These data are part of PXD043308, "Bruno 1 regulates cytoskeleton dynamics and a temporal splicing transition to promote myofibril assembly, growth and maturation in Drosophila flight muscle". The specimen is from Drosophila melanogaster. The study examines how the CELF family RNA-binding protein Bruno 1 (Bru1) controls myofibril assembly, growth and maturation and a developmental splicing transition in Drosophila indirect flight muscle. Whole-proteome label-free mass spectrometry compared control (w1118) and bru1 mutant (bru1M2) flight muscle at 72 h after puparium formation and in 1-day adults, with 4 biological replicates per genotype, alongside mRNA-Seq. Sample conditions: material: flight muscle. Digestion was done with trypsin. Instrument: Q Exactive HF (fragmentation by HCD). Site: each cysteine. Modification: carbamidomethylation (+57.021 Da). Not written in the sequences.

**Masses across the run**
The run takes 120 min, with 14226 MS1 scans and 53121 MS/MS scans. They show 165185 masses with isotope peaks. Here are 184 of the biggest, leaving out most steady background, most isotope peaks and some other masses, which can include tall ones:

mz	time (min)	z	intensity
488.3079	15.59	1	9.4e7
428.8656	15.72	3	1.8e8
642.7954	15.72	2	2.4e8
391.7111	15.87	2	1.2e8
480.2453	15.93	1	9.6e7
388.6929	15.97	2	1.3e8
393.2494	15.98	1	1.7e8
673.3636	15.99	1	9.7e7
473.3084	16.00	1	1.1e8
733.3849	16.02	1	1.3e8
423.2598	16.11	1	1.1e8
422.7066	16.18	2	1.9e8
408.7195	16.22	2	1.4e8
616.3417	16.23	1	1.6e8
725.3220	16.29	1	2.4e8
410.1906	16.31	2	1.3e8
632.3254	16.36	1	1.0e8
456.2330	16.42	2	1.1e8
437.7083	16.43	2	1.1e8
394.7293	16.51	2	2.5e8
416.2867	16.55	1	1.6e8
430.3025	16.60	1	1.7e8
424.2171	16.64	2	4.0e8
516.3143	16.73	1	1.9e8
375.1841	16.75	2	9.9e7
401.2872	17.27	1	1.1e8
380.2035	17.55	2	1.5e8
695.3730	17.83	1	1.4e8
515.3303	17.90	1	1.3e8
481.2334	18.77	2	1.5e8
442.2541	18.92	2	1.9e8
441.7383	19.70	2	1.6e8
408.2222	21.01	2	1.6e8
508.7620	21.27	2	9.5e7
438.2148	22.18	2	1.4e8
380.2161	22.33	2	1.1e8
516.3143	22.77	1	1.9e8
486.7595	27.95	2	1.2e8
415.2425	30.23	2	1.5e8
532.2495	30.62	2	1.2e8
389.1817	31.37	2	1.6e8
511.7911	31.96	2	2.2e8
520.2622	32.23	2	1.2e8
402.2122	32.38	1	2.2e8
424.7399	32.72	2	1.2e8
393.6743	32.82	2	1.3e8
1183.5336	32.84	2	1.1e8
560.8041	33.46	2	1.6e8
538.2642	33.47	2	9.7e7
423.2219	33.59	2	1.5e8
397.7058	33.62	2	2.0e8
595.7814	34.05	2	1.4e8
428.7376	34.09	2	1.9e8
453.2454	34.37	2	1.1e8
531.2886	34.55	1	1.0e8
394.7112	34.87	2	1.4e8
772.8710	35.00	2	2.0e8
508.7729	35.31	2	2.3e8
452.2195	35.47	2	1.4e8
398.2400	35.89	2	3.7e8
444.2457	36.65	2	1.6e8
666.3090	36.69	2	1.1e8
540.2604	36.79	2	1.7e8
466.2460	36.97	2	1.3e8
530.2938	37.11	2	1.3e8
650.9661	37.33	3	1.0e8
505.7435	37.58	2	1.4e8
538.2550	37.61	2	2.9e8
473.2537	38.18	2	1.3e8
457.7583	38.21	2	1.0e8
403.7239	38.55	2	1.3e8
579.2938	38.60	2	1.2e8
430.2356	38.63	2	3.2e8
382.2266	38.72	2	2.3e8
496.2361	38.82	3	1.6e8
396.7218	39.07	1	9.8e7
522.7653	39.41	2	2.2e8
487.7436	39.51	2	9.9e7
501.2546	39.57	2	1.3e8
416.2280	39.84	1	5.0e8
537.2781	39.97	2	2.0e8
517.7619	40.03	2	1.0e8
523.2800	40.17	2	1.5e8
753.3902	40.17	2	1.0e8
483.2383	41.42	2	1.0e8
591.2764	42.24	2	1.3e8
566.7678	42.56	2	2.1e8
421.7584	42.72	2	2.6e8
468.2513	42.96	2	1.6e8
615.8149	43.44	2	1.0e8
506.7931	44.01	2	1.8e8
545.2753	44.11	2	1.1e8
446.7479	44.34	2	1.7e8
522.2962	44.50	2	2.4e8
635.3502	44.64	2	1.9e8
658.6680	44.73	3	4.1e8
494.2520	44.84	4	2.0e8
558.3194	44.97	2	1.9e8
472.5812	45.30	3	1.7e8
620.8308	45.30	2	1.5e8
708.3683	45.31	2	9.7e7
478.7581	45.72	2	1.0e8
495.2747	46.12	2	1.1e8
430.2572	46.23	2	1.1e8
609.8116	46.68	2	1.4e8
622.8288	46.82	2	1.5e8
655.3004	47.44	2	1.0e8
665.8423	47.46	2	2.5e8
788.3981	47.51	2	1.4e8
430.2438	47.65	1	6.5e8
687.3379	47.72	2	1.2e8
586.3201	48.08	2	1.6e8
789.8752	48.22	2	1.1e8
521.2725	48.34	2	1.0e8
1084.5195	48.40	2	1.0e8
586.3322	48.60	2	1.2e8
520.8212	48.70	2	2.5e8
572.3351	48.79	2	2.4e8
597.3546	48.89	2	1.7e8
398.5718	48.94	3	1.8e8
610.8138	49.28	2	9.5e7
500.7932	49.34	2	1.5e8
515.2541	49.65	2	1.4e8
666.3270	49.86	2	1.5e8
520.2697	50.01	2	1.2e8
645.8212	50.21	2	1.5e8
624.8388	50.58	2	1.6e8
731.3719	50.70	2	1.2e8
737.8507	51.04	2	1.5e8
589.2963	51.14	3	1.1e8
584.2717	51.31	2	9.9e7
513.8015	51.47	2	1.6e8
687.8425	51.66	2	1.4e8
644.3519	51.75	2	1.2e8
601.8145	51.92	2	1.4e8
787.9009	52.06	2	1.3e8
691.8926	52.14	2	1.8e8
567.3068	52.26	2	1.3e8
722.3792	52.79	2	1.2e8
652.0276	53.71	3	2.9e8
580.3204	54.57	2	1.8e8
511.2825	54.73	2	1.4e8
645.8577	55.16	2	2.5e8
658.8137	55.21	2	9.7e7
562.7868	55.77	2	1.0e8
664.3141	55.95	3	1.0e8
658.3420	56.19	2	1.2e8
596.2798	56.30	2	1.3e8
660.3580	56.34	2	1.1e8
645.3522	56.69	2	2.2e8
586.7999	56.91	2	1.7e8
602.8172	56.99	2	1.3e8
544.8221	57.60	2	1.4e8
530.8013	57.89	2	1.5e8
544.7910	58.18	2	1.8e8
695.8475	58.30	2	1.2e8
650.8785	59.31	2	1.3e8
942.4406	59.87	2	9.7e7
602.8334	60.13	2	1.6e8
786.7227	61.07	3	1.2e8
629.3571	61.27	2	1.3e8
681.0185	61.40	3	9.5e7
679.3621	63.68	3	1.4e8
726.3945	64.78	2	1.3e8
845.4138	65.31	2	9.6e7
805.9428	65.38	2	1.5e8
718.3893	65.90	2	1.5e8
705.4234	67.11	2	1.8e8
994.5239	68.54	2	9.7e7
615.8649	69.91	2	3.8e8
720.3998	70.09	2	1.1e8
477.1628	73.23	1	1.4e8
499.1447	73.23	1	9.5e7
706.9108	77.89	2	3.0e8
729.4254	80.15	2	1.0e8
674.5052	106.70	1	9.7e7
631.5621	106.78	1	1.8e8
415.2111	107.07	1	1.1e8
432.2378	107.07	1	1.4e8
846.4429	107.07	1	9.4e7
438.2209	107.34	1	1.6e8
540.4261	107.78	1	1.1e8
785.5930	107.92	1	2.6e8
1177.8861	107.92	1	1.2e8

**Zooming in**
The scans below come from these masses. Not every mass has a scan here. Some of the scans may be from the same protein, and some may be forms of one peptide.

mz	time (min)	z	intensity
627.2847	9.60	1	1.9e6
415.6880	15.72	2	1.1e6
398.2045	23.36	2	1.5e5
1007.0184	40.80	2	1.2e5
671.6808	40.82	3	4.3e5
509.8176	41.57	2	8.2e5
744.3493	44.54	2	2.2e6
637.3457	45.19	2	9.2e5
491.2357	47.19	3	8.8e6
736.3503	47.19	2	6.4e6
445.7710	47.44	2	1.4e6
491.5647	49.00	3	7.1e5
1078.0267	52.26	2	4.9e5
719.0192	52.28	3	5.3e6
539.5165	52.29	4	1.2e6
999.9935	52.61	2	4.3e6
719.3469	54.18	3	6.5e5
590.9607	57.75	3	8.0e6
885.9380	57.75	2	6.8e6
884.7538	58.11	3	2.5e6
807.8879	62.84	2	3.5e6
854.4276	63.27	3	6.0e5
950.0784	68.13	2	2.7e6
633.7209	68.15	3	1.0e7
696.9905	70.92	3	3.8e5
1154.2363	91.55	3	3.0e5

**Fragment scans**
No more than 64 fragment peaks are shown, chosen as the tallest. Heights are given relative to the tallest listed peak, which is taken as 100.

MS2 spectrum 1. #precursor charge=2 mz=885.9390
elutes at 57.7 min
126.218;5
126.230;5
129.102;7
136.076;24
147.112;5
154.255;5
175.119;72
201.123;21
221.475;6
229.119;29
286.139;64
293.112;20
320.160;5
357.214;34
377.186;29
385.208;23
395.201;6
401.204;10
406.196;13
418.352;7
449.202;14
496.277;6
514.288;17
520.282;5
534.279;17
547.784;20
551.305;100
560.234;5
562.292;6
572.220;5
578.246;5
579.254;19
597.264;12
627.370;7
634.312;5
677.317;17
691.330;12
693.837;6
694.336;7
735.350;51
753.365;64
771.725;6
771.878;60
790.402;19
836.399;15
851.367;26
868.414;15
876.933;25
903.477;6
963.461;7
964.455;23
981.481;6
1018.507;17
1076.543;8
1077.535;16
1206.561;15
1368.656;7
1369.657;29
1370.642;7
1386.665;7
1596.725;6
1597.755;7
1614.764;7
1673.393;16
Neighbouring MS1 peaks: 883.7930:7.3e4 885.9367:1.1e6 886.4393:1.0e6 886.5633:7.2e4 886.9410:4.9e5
Ion assignments:
175.119: y(1)
551.305: y(4)
753.365: y(6)
981.481: y(8)
547.784: y(9)^2
1386.665: y(11)
693.837: y(11)^2
771.878: y(13)^2
836.399: y(14)^2
229.119: b(2)
286.139: b(3)
385.208: b(4)
677.317: b(6)
790.402: b(7)
903.477: b(8)
1018.507: b(9)
534.279: y(4)-NH3
735.350: y(6)-H2O
851.367: y(7)-NH3
963.461: y(8)-H2O
964.455: y(8)-NH3
1076.543: y(9)-H2O
1077.535: y(9)-NH3
1206.561: y(10)-NH3
1368.656: y(11)-H2O
1369.657: y(11)-NH3
201.123: a(2)
357.214: a(4)
876.933: parent-H2O^2
293.112: int. YE
320.160: int. GVY
406.196: int. YEL
449.202: int. EGVY
136.076: Imm-Y
694.336: y(11)^2 M+1
Peptide: VEGVYELIDSDGYRR
Conf.: 99%
Other possibilities: none found
From: Cuticular protein 30B (Cpr30B, Q9VLB1)

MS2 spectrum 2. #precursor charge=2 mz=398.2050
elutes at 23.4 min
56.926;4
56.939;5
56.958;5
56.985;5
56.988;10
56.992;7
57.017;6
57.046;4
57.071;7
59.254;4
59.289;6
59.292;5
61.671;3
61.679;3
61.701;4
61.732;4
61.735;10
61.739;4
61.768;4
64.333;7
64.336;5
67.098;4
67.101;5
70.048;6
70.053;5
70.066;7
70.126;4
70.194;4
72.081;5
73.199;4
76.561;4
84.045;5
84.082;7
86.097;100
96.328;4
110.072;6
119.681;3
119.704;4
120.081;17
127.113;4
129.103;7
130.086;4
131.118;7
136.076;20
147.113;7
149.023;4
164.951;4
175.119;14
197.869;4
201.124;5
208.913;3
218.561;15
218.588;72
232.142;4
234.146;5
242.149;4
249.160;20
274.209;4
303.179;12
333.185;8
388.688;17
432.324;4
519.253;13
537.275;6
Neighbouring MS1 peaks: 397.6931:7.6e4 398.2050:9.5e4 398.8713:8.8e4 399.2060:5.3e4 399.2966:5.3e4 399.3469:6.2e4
Ion assignments:
175.119: y(1)
232.142: y(2)
303.179: y(3)
519.253: y(5)
249.160: a(2)
86.097: Imm-L/I
136.076: Imm-Y
Peptide: IYTDAGR
Conf.: 50%
Other possibilities: anything else (prob. 50%)
From: DNA-directed RNA polymerase II subunit RPB2 (Polr2B, P08266), if the peptide is right

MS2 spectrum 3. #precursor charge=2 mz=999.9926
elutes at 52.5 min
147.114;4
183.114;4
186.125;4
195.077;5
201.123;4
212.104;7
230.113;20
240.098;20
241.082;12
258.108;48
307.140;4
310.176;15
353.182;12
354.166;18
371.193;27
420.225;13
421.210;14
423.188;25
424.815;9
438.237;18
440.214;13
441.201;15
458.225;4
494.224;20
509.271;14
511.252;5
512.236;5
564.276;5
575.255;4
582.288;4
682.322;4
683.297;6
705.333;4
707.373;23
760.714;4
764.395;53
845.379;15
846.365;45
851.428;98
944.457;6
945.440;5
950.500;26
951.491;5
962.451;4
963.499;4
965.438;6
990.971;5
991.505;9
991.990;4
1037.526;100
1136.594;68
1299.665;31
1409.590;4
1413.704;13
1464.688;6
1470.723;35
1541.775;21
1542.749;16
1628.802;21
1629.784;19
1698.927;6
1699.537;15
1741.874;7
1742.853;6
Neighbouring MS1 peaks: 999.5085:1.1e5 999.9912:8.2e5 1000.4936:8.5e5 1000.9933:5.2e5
Ion assignments:
147.114: y(1)
310.176: y(2)
438.237: y(3)
509.271: y(4)
707.373: y(6)
764.395: y(7)
851.428: y(8)
950.500: y(9)
1037.526: y(10)
1136.594: y(11)
1299.665: y(12)
1413.704: y(13)
1470.723: y(14)
1541.775: y(15)
1628.802: y(16)
1741.874: y(17)
258.108: b(2)
371.193: b(3)
458.225: b(4)
962.451: b(9)
420.225: y(3)-H2O
421.210: y(3)-NH3
240.098: b(2)-H2O
241.082: b(2)-NH3
353.182: b(3)-H2O
354.166: b(3)-NH3
440.214: b(4)-H2O
441.201: b(4)-NH3
511.252: b(5)-H2O
512.236: b(5)-NH3
682.322: b(7)-H2O
683.297: b(7)-NH3
845.379: b(8)-H2O
846.365: b(8)-NH3
944.457: b(9)-H2O
945.440: b(9)-NH3
230.113: a(2)
183.114: int. LS-H2O
201.123: int. LS
Peptide: QELSAGNYVSVSGPTAQYK
Conf.: 99%
Other possibilities: none found
From: Cuticular protein 30B (Cpr30B, Q9VLB1)

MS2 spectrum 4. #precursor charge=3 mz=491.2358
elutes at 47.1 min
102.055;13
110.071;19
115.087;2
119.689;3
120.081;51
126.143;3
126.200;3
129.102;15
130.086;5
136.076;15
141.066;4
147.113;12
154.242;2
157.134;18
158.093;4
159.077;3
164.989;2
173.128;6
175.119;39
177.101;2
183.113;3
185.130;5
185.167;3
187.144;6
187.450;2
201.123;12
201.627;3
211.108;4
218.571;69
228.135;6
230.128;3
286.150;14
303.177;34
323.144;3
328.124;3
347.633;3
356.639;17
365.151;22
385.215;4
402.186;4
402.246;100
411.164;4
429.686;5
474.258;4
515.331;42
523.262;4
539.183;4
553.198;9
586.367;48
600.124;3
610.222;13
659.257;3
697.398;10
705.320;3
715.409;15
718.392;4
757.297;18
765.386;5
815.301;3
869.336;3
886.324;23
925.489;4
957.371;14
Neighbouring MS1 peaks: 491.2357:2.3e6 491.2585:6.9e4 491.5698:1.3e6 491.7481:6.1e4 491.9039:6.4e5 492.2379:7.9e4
Ion assignments:
175.119: y(1)
303.177: y(2)
402.246: y(3)
201.627: y(3)^2
515.331: y(4)
586.367: y(5)
715.409: y(6)
553.198: b(5)
610.222: b(6)
757.297: b(7)
886.324: b(8)
957.371: b(9)
158.093: y(1)-NH3
286.150: y(2)-NH3
385.215: y(3)-NH3
697.398: y(6)-H2O
159.077: a(2)
157.134: int. AI-CO
185.130: int. AI
228.135: int. VQ
102.055: Imm-E
110.071: Imm-H
120.081: Imm-F
Peptide: ADDHNGFEAIVQR
Conf.: 99%
Other possibilities: none found
From: Cuticular protein 30B (Cpr30B, Q9VLB1)

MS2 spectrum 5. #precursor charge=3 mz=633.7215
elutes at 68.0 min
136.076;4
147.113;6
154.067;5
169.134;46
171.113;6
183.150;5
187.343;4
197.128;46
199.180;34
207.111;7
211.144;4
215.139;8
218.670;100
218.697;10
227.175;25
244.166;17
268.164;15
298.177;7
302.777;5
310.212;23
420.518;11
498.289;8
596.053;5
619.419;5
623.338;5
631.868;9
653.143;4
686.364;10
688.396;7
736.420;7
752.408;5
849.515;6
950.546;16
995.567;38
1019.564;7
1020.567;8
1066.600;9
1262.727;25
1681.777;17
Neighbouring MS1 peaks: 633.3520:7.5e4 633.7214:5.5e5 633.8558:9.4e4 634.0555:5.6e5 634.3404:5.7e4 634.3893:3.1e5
Ion assignments:
147.113: y(1)
244.166: y(2)
686.364: y(6)
995.567: y(9)
498.289: y(9)^2
1066.600: y(10)
1262.727: y(12)
631.868: y(12)^2
227.175: b(2)
298.177: y(3)-NH3
310.212: b(3)-H2O
619.419: b(6)-H2O
199.180: a(2)
268.164: int. PVA
136.076: Imm-Y
Peptide: ILTPVLPVAPLVHYAAPK
Conf.: 90%
Other possibilities: none found
From: Cuticular protein 30B (Cpr30B, Q9VLB1)

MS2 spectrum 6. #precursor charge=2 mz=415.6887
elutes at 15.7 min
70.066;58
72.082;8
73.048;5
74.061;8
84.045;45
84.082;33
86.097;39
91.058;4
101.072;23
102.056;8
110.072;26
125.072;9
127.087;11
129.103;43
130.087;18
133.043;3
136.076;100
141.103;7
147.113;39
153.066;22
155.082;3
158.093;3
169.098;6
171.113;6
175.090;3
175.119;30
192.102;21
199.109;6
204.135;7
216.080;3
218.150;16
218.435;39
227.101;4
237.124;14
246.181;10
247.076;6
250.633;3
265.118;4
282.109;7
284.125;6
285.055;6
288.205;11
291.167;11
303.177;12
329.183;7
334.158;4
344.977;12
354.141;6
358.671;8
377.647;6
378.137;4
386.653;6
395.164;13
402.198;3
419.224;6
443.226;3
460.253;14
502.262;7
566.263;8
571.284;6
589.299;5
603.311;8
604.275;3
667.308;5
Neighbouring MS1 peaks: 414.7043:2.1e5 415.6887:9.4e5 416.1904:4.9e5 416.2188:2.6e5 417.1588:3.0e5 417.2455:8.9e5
Ion assignments:
147.113: y(1)
204.135: y(2)
291.167: y(3)
419.224: y(4)
566.263: y(5)
667.308: y(6)
334.158: y(6)^2
265.118: b(2)
129.103: y(1)-H2O
130.087: y(1)-NH3
402.198: y(4)-NH3
502.262: y(5)-CH4SO
603.311: y(6)-CH4SO
237.124: a(2)
74.061: Imm-T
84.045: Imm-Q-NH3
84.082: Imm-K-NH3
101.072: Imm-Q
136.076: Imm-Y
Peptide: YTM(+15.99)QSGK
Conf.: 99%
Other possibilities: none found
From: Adenosylhomocysteinase (Ahcy, Q27580)

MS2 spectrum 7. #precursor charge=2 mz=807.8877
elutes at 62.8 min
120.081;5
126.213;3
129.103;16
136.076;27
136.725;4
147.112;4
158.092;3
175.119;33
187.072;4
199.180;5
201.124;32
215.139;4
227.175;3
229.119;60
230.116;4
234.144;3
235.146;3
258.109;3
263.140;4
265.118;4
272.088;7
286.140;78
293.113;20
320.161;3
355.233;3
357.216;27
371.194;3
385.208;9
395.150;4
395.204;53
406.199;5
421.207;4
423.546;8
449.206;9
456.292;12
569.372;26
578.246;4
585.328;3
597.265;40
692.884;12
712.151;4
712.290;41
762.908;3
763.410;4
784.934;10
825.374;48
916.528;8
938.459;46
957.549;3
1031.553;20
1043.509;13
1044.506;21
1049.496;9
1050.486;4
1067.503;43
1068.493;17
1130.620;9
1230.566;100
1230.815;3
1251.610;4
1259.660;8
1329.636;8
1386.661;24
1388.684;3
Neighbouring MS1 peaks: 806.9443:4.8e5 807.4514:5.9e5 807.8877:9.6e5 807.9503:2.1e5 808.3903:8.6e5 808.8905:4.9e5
Against scan 1, this peptide measures about 156.10 Da lighter. Recurring here: that scan's b(2), b(3), b(4) and y(1). Shifted by that mass: scan 1's y(4) to 395.204 (y(3) here), y(6) to 597.265 (y(5) here), y(8) to 825.374 (y(7) here), y(11) to 1230.566 (y(10) here).
Ion assignments:
175.119: y(1)
395.204: y(3)
597.265: y(5)
712.290: y(6)
825.374: y(7)
938.459: y(8)
1067.503: y(9)
1230.566: y(10)
1329.636: y(11)
1386.661: y(12)
229.119: b(2)
286.140: b(3)
385.208: b(4)
158.092: y(1)-NH3
1049.496: y(9)-H2O
201.124: a(2)
357.216: a(4)
187.072: int. EG
199.180: int. LI-CO
227.175: int. LI
235.146: int. VY-CO
263.140: int. VY
265.118: int. YE-CO
293.113: int. YE
320.161: int. GVY
406.199: int. YEL
449.206: int. EGVY
136.076: Imm-Y
Peptide: VEGVYELIDSDGYR
Conf.: 99%
Other possibilities: none found
From: Cuticular protein 30B (Cpr30B, Q9VLB1)

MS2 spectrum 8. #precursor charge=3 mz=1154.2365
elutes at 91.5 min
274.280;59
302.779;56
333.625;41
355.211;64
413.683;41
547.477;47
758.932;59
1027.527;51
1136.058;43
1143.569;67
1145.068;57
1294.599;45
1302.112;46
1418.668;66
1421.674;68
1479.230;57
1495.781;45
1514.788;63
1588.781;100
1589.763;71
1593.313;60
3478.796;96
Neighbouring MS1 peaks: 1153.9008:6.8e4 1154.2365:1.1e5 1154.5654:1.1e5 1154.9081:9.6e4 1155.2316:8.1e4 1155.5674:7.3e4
Ion assignments: -
Peptide: none found

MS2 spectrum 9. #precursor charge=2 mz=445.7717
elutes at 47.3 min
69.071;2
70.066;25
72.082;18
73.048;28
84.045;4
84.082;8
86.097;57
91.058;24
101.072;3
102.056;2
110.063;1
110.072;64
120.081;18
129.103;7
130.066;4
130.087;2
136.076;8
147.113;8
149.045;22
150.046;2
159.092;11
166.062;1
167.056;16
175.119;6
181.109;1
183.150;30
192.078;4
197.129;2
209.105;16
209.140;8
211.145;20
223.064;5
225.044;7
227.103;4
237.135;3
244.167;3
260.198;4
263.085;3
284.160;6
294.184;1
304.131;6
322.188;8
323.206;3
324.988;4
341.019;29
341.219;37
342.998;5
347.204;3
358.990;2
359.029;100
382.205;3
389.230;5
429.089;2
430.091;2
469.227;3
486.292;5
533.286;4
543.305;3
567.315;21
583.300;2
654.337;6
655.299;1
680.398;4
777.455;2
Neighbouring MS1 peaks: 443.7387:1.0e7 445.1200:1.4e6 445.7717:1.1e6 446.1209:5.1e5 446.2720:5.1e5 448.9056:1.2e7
Ion assignments:
147.113: y(1)
244.167: y(2)
341.219: y(3)
567.315: y(5)
284.160: y(5)^2
680.398: y(6)
777.455: y(7)
389.230: y(7)^2
211.145: b(2)
129.103: y(1)-H2O
130.087: y(1)-NH3
323.206: y(3)-H2O
183.150: a(2)
70.066: Imm-P
84.045: Imm-E-H2O
84.082: Imm-K-NH3
86.097: Imm-L/I
102.056: Imm-E
Peptide: IPLPEPPK
Conf.: 99%
Other possibilities: none found
From: Cuticular protein 30B (Cpr30B, Q9VLB1)

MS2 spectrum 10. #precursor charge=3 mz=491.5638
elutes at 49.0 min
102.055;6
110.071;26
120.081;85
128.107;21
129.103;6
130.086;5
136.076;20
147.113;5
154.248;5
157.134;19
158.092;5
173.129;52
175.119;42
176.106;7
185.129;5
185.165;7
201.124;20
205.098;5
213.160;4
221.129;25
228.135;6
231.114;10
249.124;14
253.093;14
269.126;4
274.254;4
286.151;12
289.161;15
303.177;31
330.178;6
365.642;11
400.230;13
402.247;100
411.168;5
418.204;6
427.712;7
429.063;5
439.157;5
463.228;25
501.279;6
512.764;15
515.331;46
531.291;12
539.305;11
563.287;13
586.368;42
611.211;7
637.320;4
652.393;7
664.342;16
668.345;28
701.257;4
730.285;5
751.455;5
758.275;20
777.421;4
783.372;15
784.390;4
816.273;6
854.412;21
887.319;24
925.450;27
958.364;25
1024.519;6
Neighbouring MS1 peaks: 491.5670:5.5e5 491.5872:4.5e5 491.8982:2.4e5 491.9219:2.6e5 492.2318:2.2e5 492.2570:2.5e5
Relative to scan 4, this peptide measures about 0.98 Da heavier. Recurring here: that scan's y(1), y(2), y(3), y(4) and y(5). Shifted by that mass: scan 4's b(6) to 611.211, b(7) to 758.275, b(8) to 887.319, b(9) to 958.364.
Ion assignments:
175.119: y(1)
303.177: y(2)
402.247: y(3)
515.331: y(4)
586.368: y(5)
439.157: b(4)
611.211: b(6)
758.275: b(7)
887.319: b(8)
958.364: b(9)
158.092: y(1)-NH3
286.151: y(2)-NH3
730.285: a(7)
157.134: int. AI-CO
185.129: int. AI
185.165: int. IV-CO
205.098: int. GF
213.160: int. IV
228.135: int. VQ
253.093: int. DH
102.055: Imm-E
110.071: Imm-H
120.081: Imm-F
Peptide: ADDHN(+0.98)GFEAIVQR
Conf.: 95%
Other possibilities: none found
From: Cuticular protein 30B (Cpr30B, Q9VLB1)

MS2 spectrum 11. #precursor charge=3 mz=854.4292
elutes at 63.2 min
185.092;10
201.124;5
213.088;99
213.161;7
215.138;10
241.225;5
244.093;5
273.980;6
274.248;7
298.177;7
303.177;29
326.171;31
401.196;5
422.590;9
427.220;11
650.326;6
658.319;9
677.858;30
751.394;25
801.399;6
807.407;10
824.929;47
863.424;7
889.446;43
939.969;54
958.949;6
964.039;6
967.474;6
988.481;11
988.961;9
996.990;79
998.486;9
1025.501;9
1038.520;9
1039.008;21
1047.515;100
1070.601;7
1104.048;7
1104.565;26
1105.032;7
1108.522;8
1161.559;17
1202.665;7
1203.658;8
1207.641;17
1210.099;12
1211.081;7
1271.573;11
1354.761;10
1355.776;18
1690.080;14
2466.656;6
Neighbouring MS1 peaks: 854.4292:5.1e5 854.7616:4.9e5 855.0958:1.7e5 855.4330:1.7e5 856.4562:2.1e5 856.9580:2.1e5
Ion assignments:
303.177: y(2)
658.319: y(5)
677.858: y(12)^2
751.394: y(13)^2
824.929: y(14)^2
889.446: y(15)^2
939.969: y(16)^2
996.990: y(17)^2
1047.515: y(18)^2
1104.048: y(19)^2
1161.559: y(20)^2
1210.099: y(21)^2
1025.501: y(9)-H2O
988.481: y(17)-NH3^2
1038.520: y(18)-H2O^2
1039.008: y(18)-NH3^2
185.092: int. PD-CO
201.124: int. LS
213.088: int. PD
215.138: int. IT
326.171: int. PDI
427.220: int. PDIT
Peptide: AAPDITNTEFFPTLSAARPEEQR
Conf.: 99%
Other possibilities: none found
From: Protein CDV3 homolog (CG3760, Q8MMC4)

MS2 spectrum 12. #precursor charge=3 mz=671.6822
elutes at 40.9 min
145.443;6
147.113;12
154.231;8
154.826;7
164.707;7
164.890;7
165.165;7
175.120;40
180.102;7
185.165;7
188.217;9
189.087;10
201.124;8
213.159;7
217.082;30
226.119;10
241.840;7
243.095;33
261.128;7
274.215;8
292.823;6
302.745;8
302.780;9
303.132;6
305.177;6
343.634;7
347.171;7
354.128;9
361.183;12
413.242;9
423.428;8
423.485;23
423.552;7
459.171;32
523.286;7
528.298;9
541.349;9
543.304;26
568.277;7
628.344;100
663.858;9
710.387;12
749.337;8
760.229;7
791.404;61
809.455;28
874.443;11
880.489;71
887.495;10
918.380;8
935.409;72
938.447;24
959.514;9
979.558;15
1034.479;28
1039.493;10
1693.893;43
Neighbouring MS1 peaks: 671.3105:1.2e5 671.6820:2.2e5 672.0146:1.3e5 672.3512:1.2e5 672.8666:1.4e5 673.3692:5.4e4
Ion assignments:
147.113: y(1)
749.337: y(7)
935.409: y(9)
1034.479: y(10)
710.387: b(8)
809.455: b(9)
880.489: b(10)
979.558: b(11)
918.380: y(9)-NH3
874.443: b(19)-H2O^2
Peptide: KPEVAAGGVAVVGENENSGTK
Conf.: 90%
Other possibilities: none found
From: Protein CDV3 homolog (CG3760, Q8MMC4)

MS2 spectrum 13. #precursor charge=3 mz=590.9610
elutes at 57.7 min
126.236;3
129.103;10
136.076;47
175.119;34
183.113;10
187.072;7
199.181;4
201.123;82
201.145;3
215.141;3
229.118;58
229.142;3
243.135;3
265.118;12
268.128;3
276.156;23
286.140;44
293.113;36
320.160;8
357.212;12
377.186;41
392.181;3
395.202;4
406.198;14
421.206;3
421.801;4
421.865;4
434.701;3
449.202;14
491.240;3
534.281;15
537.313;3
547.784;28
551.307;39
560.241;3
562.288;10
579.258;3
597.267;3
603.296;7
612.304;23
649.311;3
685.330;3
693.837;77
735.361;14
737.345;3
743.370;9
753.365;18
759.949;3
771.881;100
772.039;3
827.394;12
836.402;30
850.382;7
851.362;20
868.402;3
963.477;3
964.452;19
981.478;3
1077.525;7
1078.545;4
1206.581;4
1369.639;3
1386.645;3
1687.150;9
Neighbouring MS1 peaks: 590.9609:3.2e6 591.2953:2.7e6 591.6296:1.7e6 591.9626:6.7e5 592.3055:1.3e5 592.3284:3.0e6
Same neutral mass as scan 1, at another charge and at about the same time. The peaks in common include scan 1's y(1), y(4), y(6), y(8), y(9)^2, y(11)^2, y(13)^2 and y(14)^2.
Ion assignments:
175.119: y(1)
551.307: y(4)
276.156: y(4)^2
753.365: y(6)
377.186: y(6)^2
434.701: y(7)^2
981.478: y(8)
491.240: y(8)^2
547.784: y(9)^2
612.304: y(10)^2
693.837: y(11)^2
743.370: y(12)^2
771.881: y(13)^2
836.402: y(14)^2
229.118: b(2)
286.140: b(3)
534.281: y(4)-NH3
649.311: y(5)-NH3
735.361: y(6)-H2O
850.382: y(7)-H2O
851.362: y(7)-NH3
964.452: y(8)-NH3
1077.525: y(9)-NH3
1206.581: y(10)-NH3
603.296: y(10)-H2O^2
1369.639: y(11)-NH3
827.394: y(14)-H2O^2
268.128: b(3)-H2O
201.123: a(2)
187.072: int. EG
215.141: int. EL-CO
243.135: int. EL
265.118: int. YE-CO
293.113: int. YE
320.160: int. GVY
392.181: int. VYE
406.198: int. YEL
449.202: int. EGVY
136.076: Imm-Y
Peptide: VEGVYELIDSDGYRR
Conf.: 99%
Other possibilities: none found
From: Cuticular protein 30B (Cpr30B, Q9VLB1)

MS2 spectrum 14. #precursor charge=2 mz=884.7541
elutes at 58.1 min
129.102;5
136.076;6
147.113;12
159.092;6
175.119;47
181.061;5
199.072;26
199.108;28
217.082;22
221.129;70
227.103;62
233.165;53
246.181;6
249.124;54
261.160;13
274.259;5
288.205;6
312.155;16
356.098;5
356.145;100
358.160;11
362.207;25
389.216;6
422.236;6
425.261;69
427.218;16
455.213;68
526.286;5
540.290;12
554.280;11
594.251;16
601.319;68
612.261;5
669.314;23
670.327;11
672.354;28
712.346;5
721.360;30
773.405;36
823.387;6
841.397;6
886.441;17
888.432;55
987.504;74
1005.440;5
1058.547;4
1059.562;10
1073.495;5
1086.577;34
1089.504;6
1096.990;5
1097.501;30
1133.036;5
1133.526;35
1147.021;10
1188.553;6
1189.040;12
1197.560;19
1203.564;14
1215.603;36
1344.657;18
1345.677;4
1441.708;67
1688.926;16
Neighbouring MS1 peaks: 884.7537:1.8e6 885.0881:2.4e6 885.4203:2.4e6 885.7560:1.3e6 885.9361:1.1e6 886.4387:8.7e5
Ion assignments: -
Peptide: unknown

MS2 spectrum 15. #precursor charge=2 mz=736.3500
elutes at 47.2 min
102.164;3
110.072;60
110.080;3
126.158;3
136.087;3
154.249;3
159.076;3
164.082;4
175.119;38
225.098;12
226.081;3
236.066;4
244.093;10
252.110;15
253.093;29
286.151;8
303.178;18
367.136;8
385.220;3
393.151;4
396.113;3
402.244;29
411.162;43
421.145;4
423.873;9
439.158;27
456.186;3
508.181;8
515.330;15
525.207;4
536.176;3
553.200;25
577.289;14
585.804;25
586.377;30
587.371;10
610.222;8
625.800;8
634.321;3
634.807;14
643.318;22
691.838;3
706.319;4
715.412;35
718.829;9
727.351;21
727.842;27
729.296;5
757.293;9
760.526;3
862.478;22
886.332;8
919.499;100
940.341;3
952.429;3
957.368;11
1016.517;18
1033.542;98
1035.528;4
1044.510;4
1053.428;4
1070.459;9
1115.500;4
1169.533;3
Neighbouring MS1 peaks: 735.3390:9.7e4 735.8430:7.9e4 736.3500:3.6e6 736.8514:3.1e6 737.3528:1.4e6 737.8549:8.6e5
Same neutral mass as scan 4, in a different charge state and at about the same time. Recurring here: that scan's b(7), b(8), b(9), y(1), y(2), y(3), y(4) and y(6).
Ion assignments:
175.119: y(1)
303.178: y(2)
402.244: y(3)
515.330: y(4)
715.412: y(6)
862.478: y(7)
919.499: y(8)
1033.542: y(9)
585.804: y(10)^2
643.318: y(11)^2
439.158: b(4)
553.200: b(5)
610.222: b(6)
757.293: b(7)
886.332: b(8)
957.368: b(9)
1070.459: b(10)
1169.533: b(11)
286.151: y(2)-NH3
385.220: y(3)-NH3
1016.517: y(9)-NH3
577.289: y(10)-NH3^2
634.807: y(11)-NH3^2
421.145: b(4)-H2O
536.176: b(5)-NH3
940.341: b(9)-NH3
1053.428: b(10)-NH3
159.076: a(2)
411.162: a(4)
525.207: a(5)
729.296: a(7)
727.351: parent-H2O^2
727.842: parent-NH3^2
225.098: int. DH-CO
252.110: int. HN
253.093: int. DH
367.136: int. DHN
110.072: Imm-H
Peptide: ADDHNGFEAIVQR
Conf.: 99%
Other possibilities: none found
From: Cuticular protein 30B (Cpr30B, Q9VLB1)

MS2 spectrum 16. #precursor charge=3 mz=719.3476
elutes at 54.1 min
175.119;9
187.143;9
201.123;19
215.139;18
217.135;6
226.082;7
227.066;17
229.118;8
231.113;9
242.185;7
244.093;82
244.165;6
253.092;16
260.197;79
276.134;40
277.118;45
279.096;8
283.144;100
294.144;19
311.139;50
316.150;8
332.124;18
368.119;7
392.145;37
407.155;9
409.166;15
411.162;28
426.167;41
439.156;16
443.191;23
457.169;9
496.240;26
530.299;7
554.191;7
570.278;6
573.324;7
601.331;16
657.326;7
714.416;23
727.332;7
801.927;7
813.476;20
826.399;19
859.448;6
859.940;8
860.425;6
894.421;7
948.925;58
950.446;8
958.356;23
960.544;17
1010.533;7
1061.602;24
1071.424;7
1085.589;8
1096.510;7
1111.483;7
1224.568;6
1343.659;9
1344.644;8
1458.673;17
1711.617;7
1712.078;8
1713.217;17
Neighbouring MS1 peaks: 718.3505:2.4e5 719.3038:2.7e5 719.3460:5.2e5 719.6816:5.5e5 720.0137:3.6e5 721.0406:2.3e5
Against scan 10, the neutral mass is about 683.35 Da heavier. Shared peaks include scan 10's b(4) and b(9). Shifted by that mass: scan 10's y(3) to 1085.589 (y(9) here).
Ion assignments:
260.197: y(2)
573.324: y(5)
1085.589: y(9)
801.927: y(14)^2
859.448: y(15)^2
657.326: y(17)^3
439.156: b(4)
554.191: b(5)
958.356: b(9)
1071.424: b(10)
948.925: b(17)^2
242.185: y(2)-H2O
411.162: a(4)
Peptide: ADDHN(+0.98)GFEAIVQREPTDIK
Conf.: 85%
Other possibilities: anything else (prob. 15%)
From: Cuticular protein 30B (Cpr30B, Q9VLB1)

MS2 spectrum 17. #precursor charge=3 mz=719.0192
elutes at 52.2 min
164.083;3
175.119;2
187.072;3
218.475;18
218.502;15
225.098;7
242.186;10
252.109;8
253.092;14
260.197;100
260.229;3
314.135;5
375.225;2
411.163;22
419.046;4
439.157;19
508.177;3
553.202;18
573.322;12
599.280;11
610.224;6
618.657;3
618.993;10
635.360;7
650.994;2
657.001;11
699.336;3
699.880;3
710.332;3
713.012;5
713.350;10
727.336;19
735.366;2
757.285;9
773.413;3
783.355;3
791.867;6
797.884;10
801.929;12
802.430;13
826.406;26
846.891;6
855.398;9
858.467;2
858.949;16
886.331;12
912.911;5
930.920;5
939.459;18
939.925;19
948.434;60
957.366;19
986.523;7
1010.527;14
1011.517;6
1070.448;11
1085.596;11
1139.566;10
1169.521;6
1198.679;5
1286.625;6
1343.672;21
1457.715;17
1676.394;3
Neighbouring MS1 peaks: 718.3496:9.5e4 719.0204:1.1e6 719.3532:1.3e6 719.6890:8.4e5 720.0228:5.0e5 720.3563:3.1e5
Compared with scan 16, this peptide measures about 0.99 Da lighter. Shared peaks include that scan's b(4), y(2), y(5), y(9) and y(14)^2. Moved by the same mass, divided by the ion's charge: scan 16's b(5) to 553.202, b(9) to 957.366, b(10) to 1070.448, b(17)^2 to 948.434, y(15)^2 to 858.949.
Ion assignments:
260.197: y(2)
375.225: y(3)
573.322: y(5)
858.467: y(7)
986.523: y(8)
1085.596: y(9)
1198.679: y(10)
635.360: y(11)^2
699.880: y(12)^2
773.413: y(13)^2
801.929: y(14)^2
858.949: y(15)^2
618.657: y(16)^3
657.001: y(17)^3
187.072: b(2)
439.157: b(4)
553.202: b(5)
610.224: b(6)
757.285: b(7)
886.331: b(8)
957.366: b(9)
1070.448: b(10)
1169.521: b(11)
727.336: b(13)^2
791.867: b(14)^2
948.434: b(17)^2
242.186: y(2)-H2O
783.355: b(14)-NH3^2
939.925: b(17)-NH3^2
411.163: a(4)
713.012: parent-H2O^3
713.350: parent-NH3^3
225.098: int. DH-CO
252.109: int. HN
253.092: int. DH
314.135: int. PTD
802.430: y(14)^2 M+1
Peptide: ADDHNGFEAIVQREPTDIK
Conf.: 99%
Other possibilities: none found
From: Cuticular protein 30B (Cpr30B, Q9VLB1)

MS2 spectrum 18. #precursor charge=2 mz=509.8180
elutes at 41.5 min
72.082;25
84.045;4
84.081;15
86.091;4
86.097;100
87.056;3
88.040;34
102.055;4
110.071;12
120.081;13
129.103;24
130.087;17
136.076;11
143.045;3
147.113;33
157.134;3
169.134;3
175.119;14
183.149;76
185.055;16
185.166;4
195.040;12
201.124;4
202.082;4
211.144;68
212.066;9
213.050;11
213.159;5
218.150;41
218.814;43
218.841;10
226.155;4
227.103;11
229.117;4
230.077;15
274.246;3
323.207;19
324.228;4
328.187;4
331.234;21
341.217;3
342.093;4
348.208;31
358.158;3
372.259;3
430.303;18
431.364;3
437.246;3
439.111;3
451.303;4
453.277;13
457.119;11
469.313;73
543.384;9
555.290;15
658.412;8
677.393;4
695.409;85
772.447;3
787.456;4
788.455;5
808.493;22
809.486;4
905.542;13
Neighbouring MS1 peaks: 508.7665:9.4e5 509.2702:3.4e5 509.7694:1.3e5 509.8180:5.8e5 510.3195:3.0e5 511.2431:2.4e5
Relative to scan 9, the neutral mass is about 128.09 Da heavier. Shared peaks include that scan's b(2) and y(1). Moved by the same mass, divided by the ion's charge: that scan's y(2) to 372.259 (y(3) here), y(3) to 469.313 (y(4) here), y(5) to 695.409 (y(6) here), y(5)^2 to 348.208 (y(6)^2 here), y(6) to 808.493 (y(7) here).
Ion assignments:
147.113: y(1)
372.259: y(3)
469.313: y(4)
695.409: y(6)
348.208: y(6)^2
808.493: y(7)
905.542: y(8)
453.277: y(8)^2
211.144: b(2)
324.228: b(3)
129.103: y(1)-H2O
130.087: y(1)-NH3
451.303: y(4)-H2O
677.393: y(6)-H2O
183.149: a(2)
226.155: int. PK
227.103: int. PE
323.207: int. PPK
84.045: Imm-E-H2O
84.081: Imm-K-NH3
86.097: Imm-L/I
102.055: Imm-E
Peptide: IPLPEPPKK
Conf.: 99%
Other possibilities: none found
From: Cuticular protein 30B (Cpr30B, Q9VLB1)
Probably co-isolated: DNEDIVIAK (2+), giving y(2) 218.150, b(2) 230.077, y(3) 331.234, y(4) 430.303, y(5) 543.384, y(6) 658.412, y(7) 787.456

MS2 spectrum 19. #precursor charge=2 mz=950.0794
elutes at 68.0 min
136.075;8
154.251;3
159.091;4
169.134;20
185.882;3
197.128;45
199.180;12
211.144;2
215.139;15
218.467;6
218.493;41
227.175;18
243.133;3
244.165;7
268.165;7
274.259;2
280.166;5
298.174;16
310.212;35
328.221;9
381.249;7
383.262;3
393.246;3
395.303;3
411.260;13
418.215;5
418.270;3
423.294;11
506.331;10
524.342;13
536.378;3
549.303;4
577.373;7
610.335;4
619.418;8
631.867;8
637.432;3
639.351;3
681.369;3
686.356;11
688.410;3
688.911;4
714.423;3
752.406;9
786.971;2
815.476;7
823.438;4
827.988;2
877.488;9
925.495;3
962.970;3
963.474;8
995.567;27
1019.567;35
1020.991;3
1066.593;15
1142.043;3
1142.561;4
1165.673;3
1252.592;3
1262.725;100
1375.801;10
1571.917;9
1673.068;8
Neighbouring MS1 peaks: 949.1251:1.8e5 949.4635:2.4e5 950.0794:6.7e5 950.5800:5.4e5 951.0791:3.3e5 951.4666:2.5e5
Same neutral mass as scan 5, at another charge and at about the same time. Recurring here: scan 5's b(2), y(2), y(6), y(9), y(10), y(12) and y(12)^2.
Ion assignments:
244.165: y(2)
549.303: y(5)
686.356: y(6)
995.567: y(9)
1066.593: y(10)
1165.673: y(11)
1262.725: y(12)
631.867: y(12)^2
1375.801: y(13)
688.410: y(13)^2
1571.917: y(15)
227.175: b(2)
328.221: b(3)
524.342: b(5)
637.432: b(6)
298.174: y(3)-NH3
827.988: y(16)-H2O^2
310.212: b(3)-H2O
506.331: b(5)-H2O
619.418: b(6)-H2O
199.180: a(2)
169.134: int. PV-CO
197.128: int. PV
211.144: int. LP
215.139: int. LT
268.165: int. PVA
381.249: int. LPVA
411.260: int. LTPV
577.373: int. PVLPVA
610.335: int. PLVHY
681.369: int. PLVHYA
136.075: Imm-Y
688.911: y(13)^2 M+1
Peptide: ILTPVLPVAPLVHYAAPK
Conf.: 99%
Other possibilities: none found
From: Cuticular protein 30B (Cpr30B, Q9VLB1)

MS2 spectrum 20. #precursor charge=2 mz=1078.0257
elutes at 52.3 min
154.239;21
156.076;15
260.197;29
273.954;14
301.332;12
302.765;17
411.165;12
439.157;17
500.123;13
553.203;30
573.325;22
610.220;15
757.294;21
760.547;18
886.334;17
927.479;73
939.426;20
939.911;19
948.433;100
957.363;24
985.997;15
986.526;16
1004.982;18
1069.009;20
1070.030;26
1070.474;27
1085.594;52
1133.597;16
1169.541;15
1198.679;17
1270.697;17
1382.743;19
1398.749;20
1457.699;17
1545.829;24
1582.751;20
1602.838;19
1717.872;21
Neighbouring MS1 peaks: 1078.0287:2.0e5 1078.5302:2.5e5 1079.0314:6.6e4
The same neutral mass as scan 17, in a different charge state and at about the same time. The peaks in common include that scan's b(9), b(11), b(17)^2, y(2), y(5), y(8), y(9) and y(10).
Ion assignments:
260.197: y(2)
573.325: y(5)
986.526: y(8)
1085.594: y(9)
1198.679: y(10)
1398.749: y(12)
1545.829: y(13)
1602.838: y(14)
927.479: y(16)^2
439.157: b(4)
553.203: b(5)
610.220: b(6)
757.294: b(7)
886.334: b(8)
957.363: b(9)
1070.474: b(10)
1169.541: b(11)
1582.751: b(14)
948.433: b(17)^2
1004.982: b(18)^2
939.426: b(17)-H2O^2
939.911: b(17)-NH3^2
411.165: a(4)
1069.009: parent-H2O^2
Peptide: ADDHNGFEAIVQREPTDIK
Conf.: 99%
Other possibilities: none found
From: Cuticular protein 30B (Cpr30B, Q9VLB1)

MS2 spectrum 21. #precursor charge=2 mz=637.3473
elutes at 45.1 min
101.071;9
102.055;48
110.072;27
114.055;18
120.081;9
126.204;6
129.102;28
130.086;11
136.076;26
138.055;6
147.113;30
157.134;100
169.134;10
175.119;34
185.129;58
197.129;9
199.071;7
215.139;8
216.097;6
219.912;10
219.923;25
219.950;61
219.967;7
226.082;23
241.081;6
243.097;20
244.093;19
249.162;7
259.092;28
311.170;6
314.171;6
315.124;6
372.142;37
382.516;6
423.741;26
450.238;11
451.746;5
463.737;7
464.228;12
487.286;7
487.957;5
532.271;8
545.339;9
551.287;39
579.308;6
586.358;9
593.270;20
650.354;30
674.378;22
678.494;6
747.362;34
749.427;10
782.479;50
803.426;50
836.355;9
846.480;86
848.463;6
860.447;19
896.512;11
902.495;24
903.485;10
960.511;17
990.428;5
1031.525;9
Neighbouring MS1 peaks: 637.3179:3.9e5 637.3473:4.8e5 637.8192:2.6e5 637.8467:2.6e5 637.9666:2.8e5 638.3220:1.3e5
Ion assignments:
147.113: y(1)
450.238: y(4)
551.287: y(5)
650.354: y(6)
749.427: y(7)
846.480: y(8)
423.741: y(8)^2
960.511: y(9)
185.129: b(2)
314.171: b(3)
129.102: y(1)-H2O
130.086: y(1)-NH3
487.286: y(5)-CH4SO
586.358: y(6)-CH4SO
782.479: y(8)-CH4SO
157.134: a(2)
311.170: int. NPV
102.055: Imm-E
Peptide: ALENPVVTGM(+15.99)VK
Conf.: 99%
Other possibilities: none found
From: Cold shock domain-containing protein CG9705 (CG9705, Q9VVA0)

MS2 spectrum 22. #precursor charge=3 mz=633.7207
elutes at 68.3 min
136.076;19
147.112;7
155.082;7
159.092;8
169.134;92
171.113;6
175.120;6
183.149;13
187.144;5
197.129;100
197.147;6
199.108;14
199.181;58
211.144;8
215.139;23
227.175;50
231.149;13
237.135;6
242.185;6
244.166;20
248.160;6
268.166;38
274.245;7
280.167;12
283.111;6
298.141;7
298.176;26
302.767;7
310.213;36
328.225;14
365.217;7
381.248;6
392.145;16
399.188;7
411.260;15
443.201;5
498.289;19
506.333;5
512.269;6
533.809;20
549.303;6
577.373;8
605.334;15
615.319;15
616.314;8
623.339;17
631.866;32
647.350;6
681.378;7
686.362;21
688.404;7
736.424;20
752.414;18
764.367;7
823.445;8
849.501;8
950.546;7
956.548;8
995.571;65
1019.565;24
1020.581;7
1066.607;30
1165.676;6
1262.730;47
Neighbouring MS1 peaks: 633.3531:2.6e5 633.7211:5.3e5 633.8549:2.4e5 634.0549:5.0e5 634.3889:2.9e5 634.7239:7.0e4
Same precursor as scan 5 and at about the same time. Shared peaks include that scan's y(1), y(2), y(6), y(9), y(9)^2, y(10), y(12) and y(12)^2.
Ion assignments:
147.112: y(1)
244.166: y(2)
549.303: y(5)
686.362: y(6)
995.571: y(9)
498.289: y(9)^2
1066.607: y(10)
533.809: y(10)^2
1165.676: y(11)
1262.730: y(12)
631.866: y(12)^2
688.404: y(13)^2
227.175: b(2)
328.225: b(3)
298.176: y(3)-NH3
310.213: b(3)-H2O
506.333: b(5)-H2O
199.181: a(2)
169.134: int. PV-CO
171.113: int. VA
183.149: int. LP-CO
187.144: int. LT-CO
197.129: int. PV
199.108: int. TP
211.144: int. LP
215.139: int. LT
237.135: int. VH
268.166: int. PVA
365.217: int. PVAP
381.248: int. LPVA
411.260: int. LTPV
577.373: int. PVLPVA
136.076: Imm-Y
Peptide: ILTPVLPVAPLVHYAAPK
Conf.: 99%
Other possibilities: none found
From: Cuticular protein 30B (Cpr30B, Q9VLB1)

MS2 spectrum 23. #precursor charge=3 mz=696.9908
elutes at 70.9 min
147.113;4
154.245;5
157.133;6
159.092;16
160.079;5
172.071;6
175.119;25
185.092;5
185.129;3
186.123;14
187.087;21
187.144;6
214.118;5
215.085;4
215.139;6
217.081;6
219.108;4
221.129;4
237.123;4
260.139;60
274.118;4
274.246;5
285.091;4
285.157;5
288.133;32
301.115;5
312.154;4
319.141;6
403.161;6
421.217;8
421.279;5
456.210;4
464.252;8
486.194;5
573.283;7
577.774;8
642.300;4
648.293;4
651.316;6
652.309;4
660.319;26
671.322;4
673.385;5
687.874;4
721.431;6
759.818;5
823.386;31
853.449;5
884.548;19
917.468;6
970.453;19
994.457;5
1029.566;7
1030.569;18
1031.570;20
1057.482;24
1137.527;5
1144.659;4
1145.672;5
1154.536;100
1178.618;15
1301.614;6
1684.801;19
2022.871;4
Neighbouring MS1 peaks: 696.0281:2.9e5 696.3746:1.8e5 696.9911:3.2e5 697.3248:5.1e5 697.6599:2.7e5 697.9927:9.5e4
Ion assignments:
175.119: y(1)
573.283: y(4)
660.319: y(5)
823.386: y(6)
970.453: y(7)
1057.482: y(8)
1154.536: y(9)
577.774: y(9)^2
1301.614: y(10)
651.316: y(10)^2
994.457: y(16)^2
288.133: b(2)
403.161: b(3)
642.300: y(5)-H2O
486.194: b(4)-H2O
260.139: a(2)
172.071: int. GN
185.092: int. PS
187.144: int. TL-CO
215.139: int. TL
217.081: int. DT
285.157: int. LGN
319.141: int. GNF
159.092: Imm-W
Peptide: TWDTLGNFPSFYSFNHR
Conf.: 99%
Other possibilities: none found
From: Membrane magnesium transporter (EMC5, Q9VJ25)

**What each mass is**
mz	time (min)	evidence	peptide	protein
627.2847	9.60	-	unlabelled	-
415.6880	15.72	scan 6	YTM(+15.99)QSGK	Ahcy
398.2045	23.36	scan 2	IYTDAGR (uncertain)	Polr2B, if the peptide is right
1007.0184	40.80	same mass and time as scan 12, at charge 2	KPEVAAGGVAVVGENENSGTK	CG3760
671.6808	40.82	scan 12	KPEVAAGGVAVVGENENSGTK	CG3760
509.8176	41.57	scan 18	IPLPEPPKK	Cpr30B
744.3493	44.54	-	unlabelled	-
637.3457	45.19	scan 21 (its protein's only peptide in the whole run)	ALENPVVTGM(+15.99)VK	CG9705 (rests on one peptide)
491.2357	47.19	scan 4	ADDHNGFEAIVQR	Cpr30B
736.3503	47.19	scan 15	ADDHNGFEAIVQR	Cpr30B
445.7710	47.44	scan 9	IPLPEPPK	Cpr30B
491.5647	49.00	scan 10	ADDHN(+0.98)GFEAIVQR	Cpr30B
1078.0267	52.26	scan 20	ADDHNGFEAIVQREPTDIK	Cpr30B
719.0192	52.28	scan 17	ADDHNGFEAIVQREPTDIK	Cpr30B
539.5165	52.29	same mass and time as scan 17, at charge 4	ADDHNGFEAIVQREPTDIK	Cpr30B
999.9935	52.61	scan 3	QELSAGNYVSVSGPTAQYK	Cpr30B
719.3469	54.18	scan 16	ADDHN(+0.98)GFEAIVQREPTDIK	Cpr30B
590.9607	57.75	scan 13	VEGVYELIDSDGYRR	Cpr30B
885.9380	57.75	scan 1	VEGVYELIDSDGYRR	Cpr30B
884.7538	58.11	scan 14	unlabelled	-
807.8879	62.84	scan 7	VEGVYELIDSDGYR	Cpr30B
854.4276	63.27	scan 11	AAPDITNTEFFPTLSAARPEEQR	CG3760
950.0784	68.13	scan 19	ILTPVLPVAPLVHYAAPK	Cpr30B
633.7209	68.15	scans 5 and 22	ILTPVLPVAPLVHYAAPK	Cpr30B
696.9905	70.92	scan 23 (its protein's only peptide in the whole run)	TWDTLGNFPSFYSFNHR	EMC5 (rests on one peptide)
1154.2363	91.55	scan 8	unlabelled	-

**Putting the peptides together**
- Scans 1, 3, 4, 5, 7, 9, 10, 13, 15, 16, 17, 18, 19, 20 and 22: 8 peptides of Cuticular protein 30B (Cpr30B, Q9VLB1). These scans cover residues 59-73, 79-106, 112-129 and 134-152 of its 153 residues.
- Scans 11 and 12: 2 peptides of Protein CDV3 homolog (CG3760, Q8MMC4). These scans cover residues 45-65 and 207-229 of its 271 residues.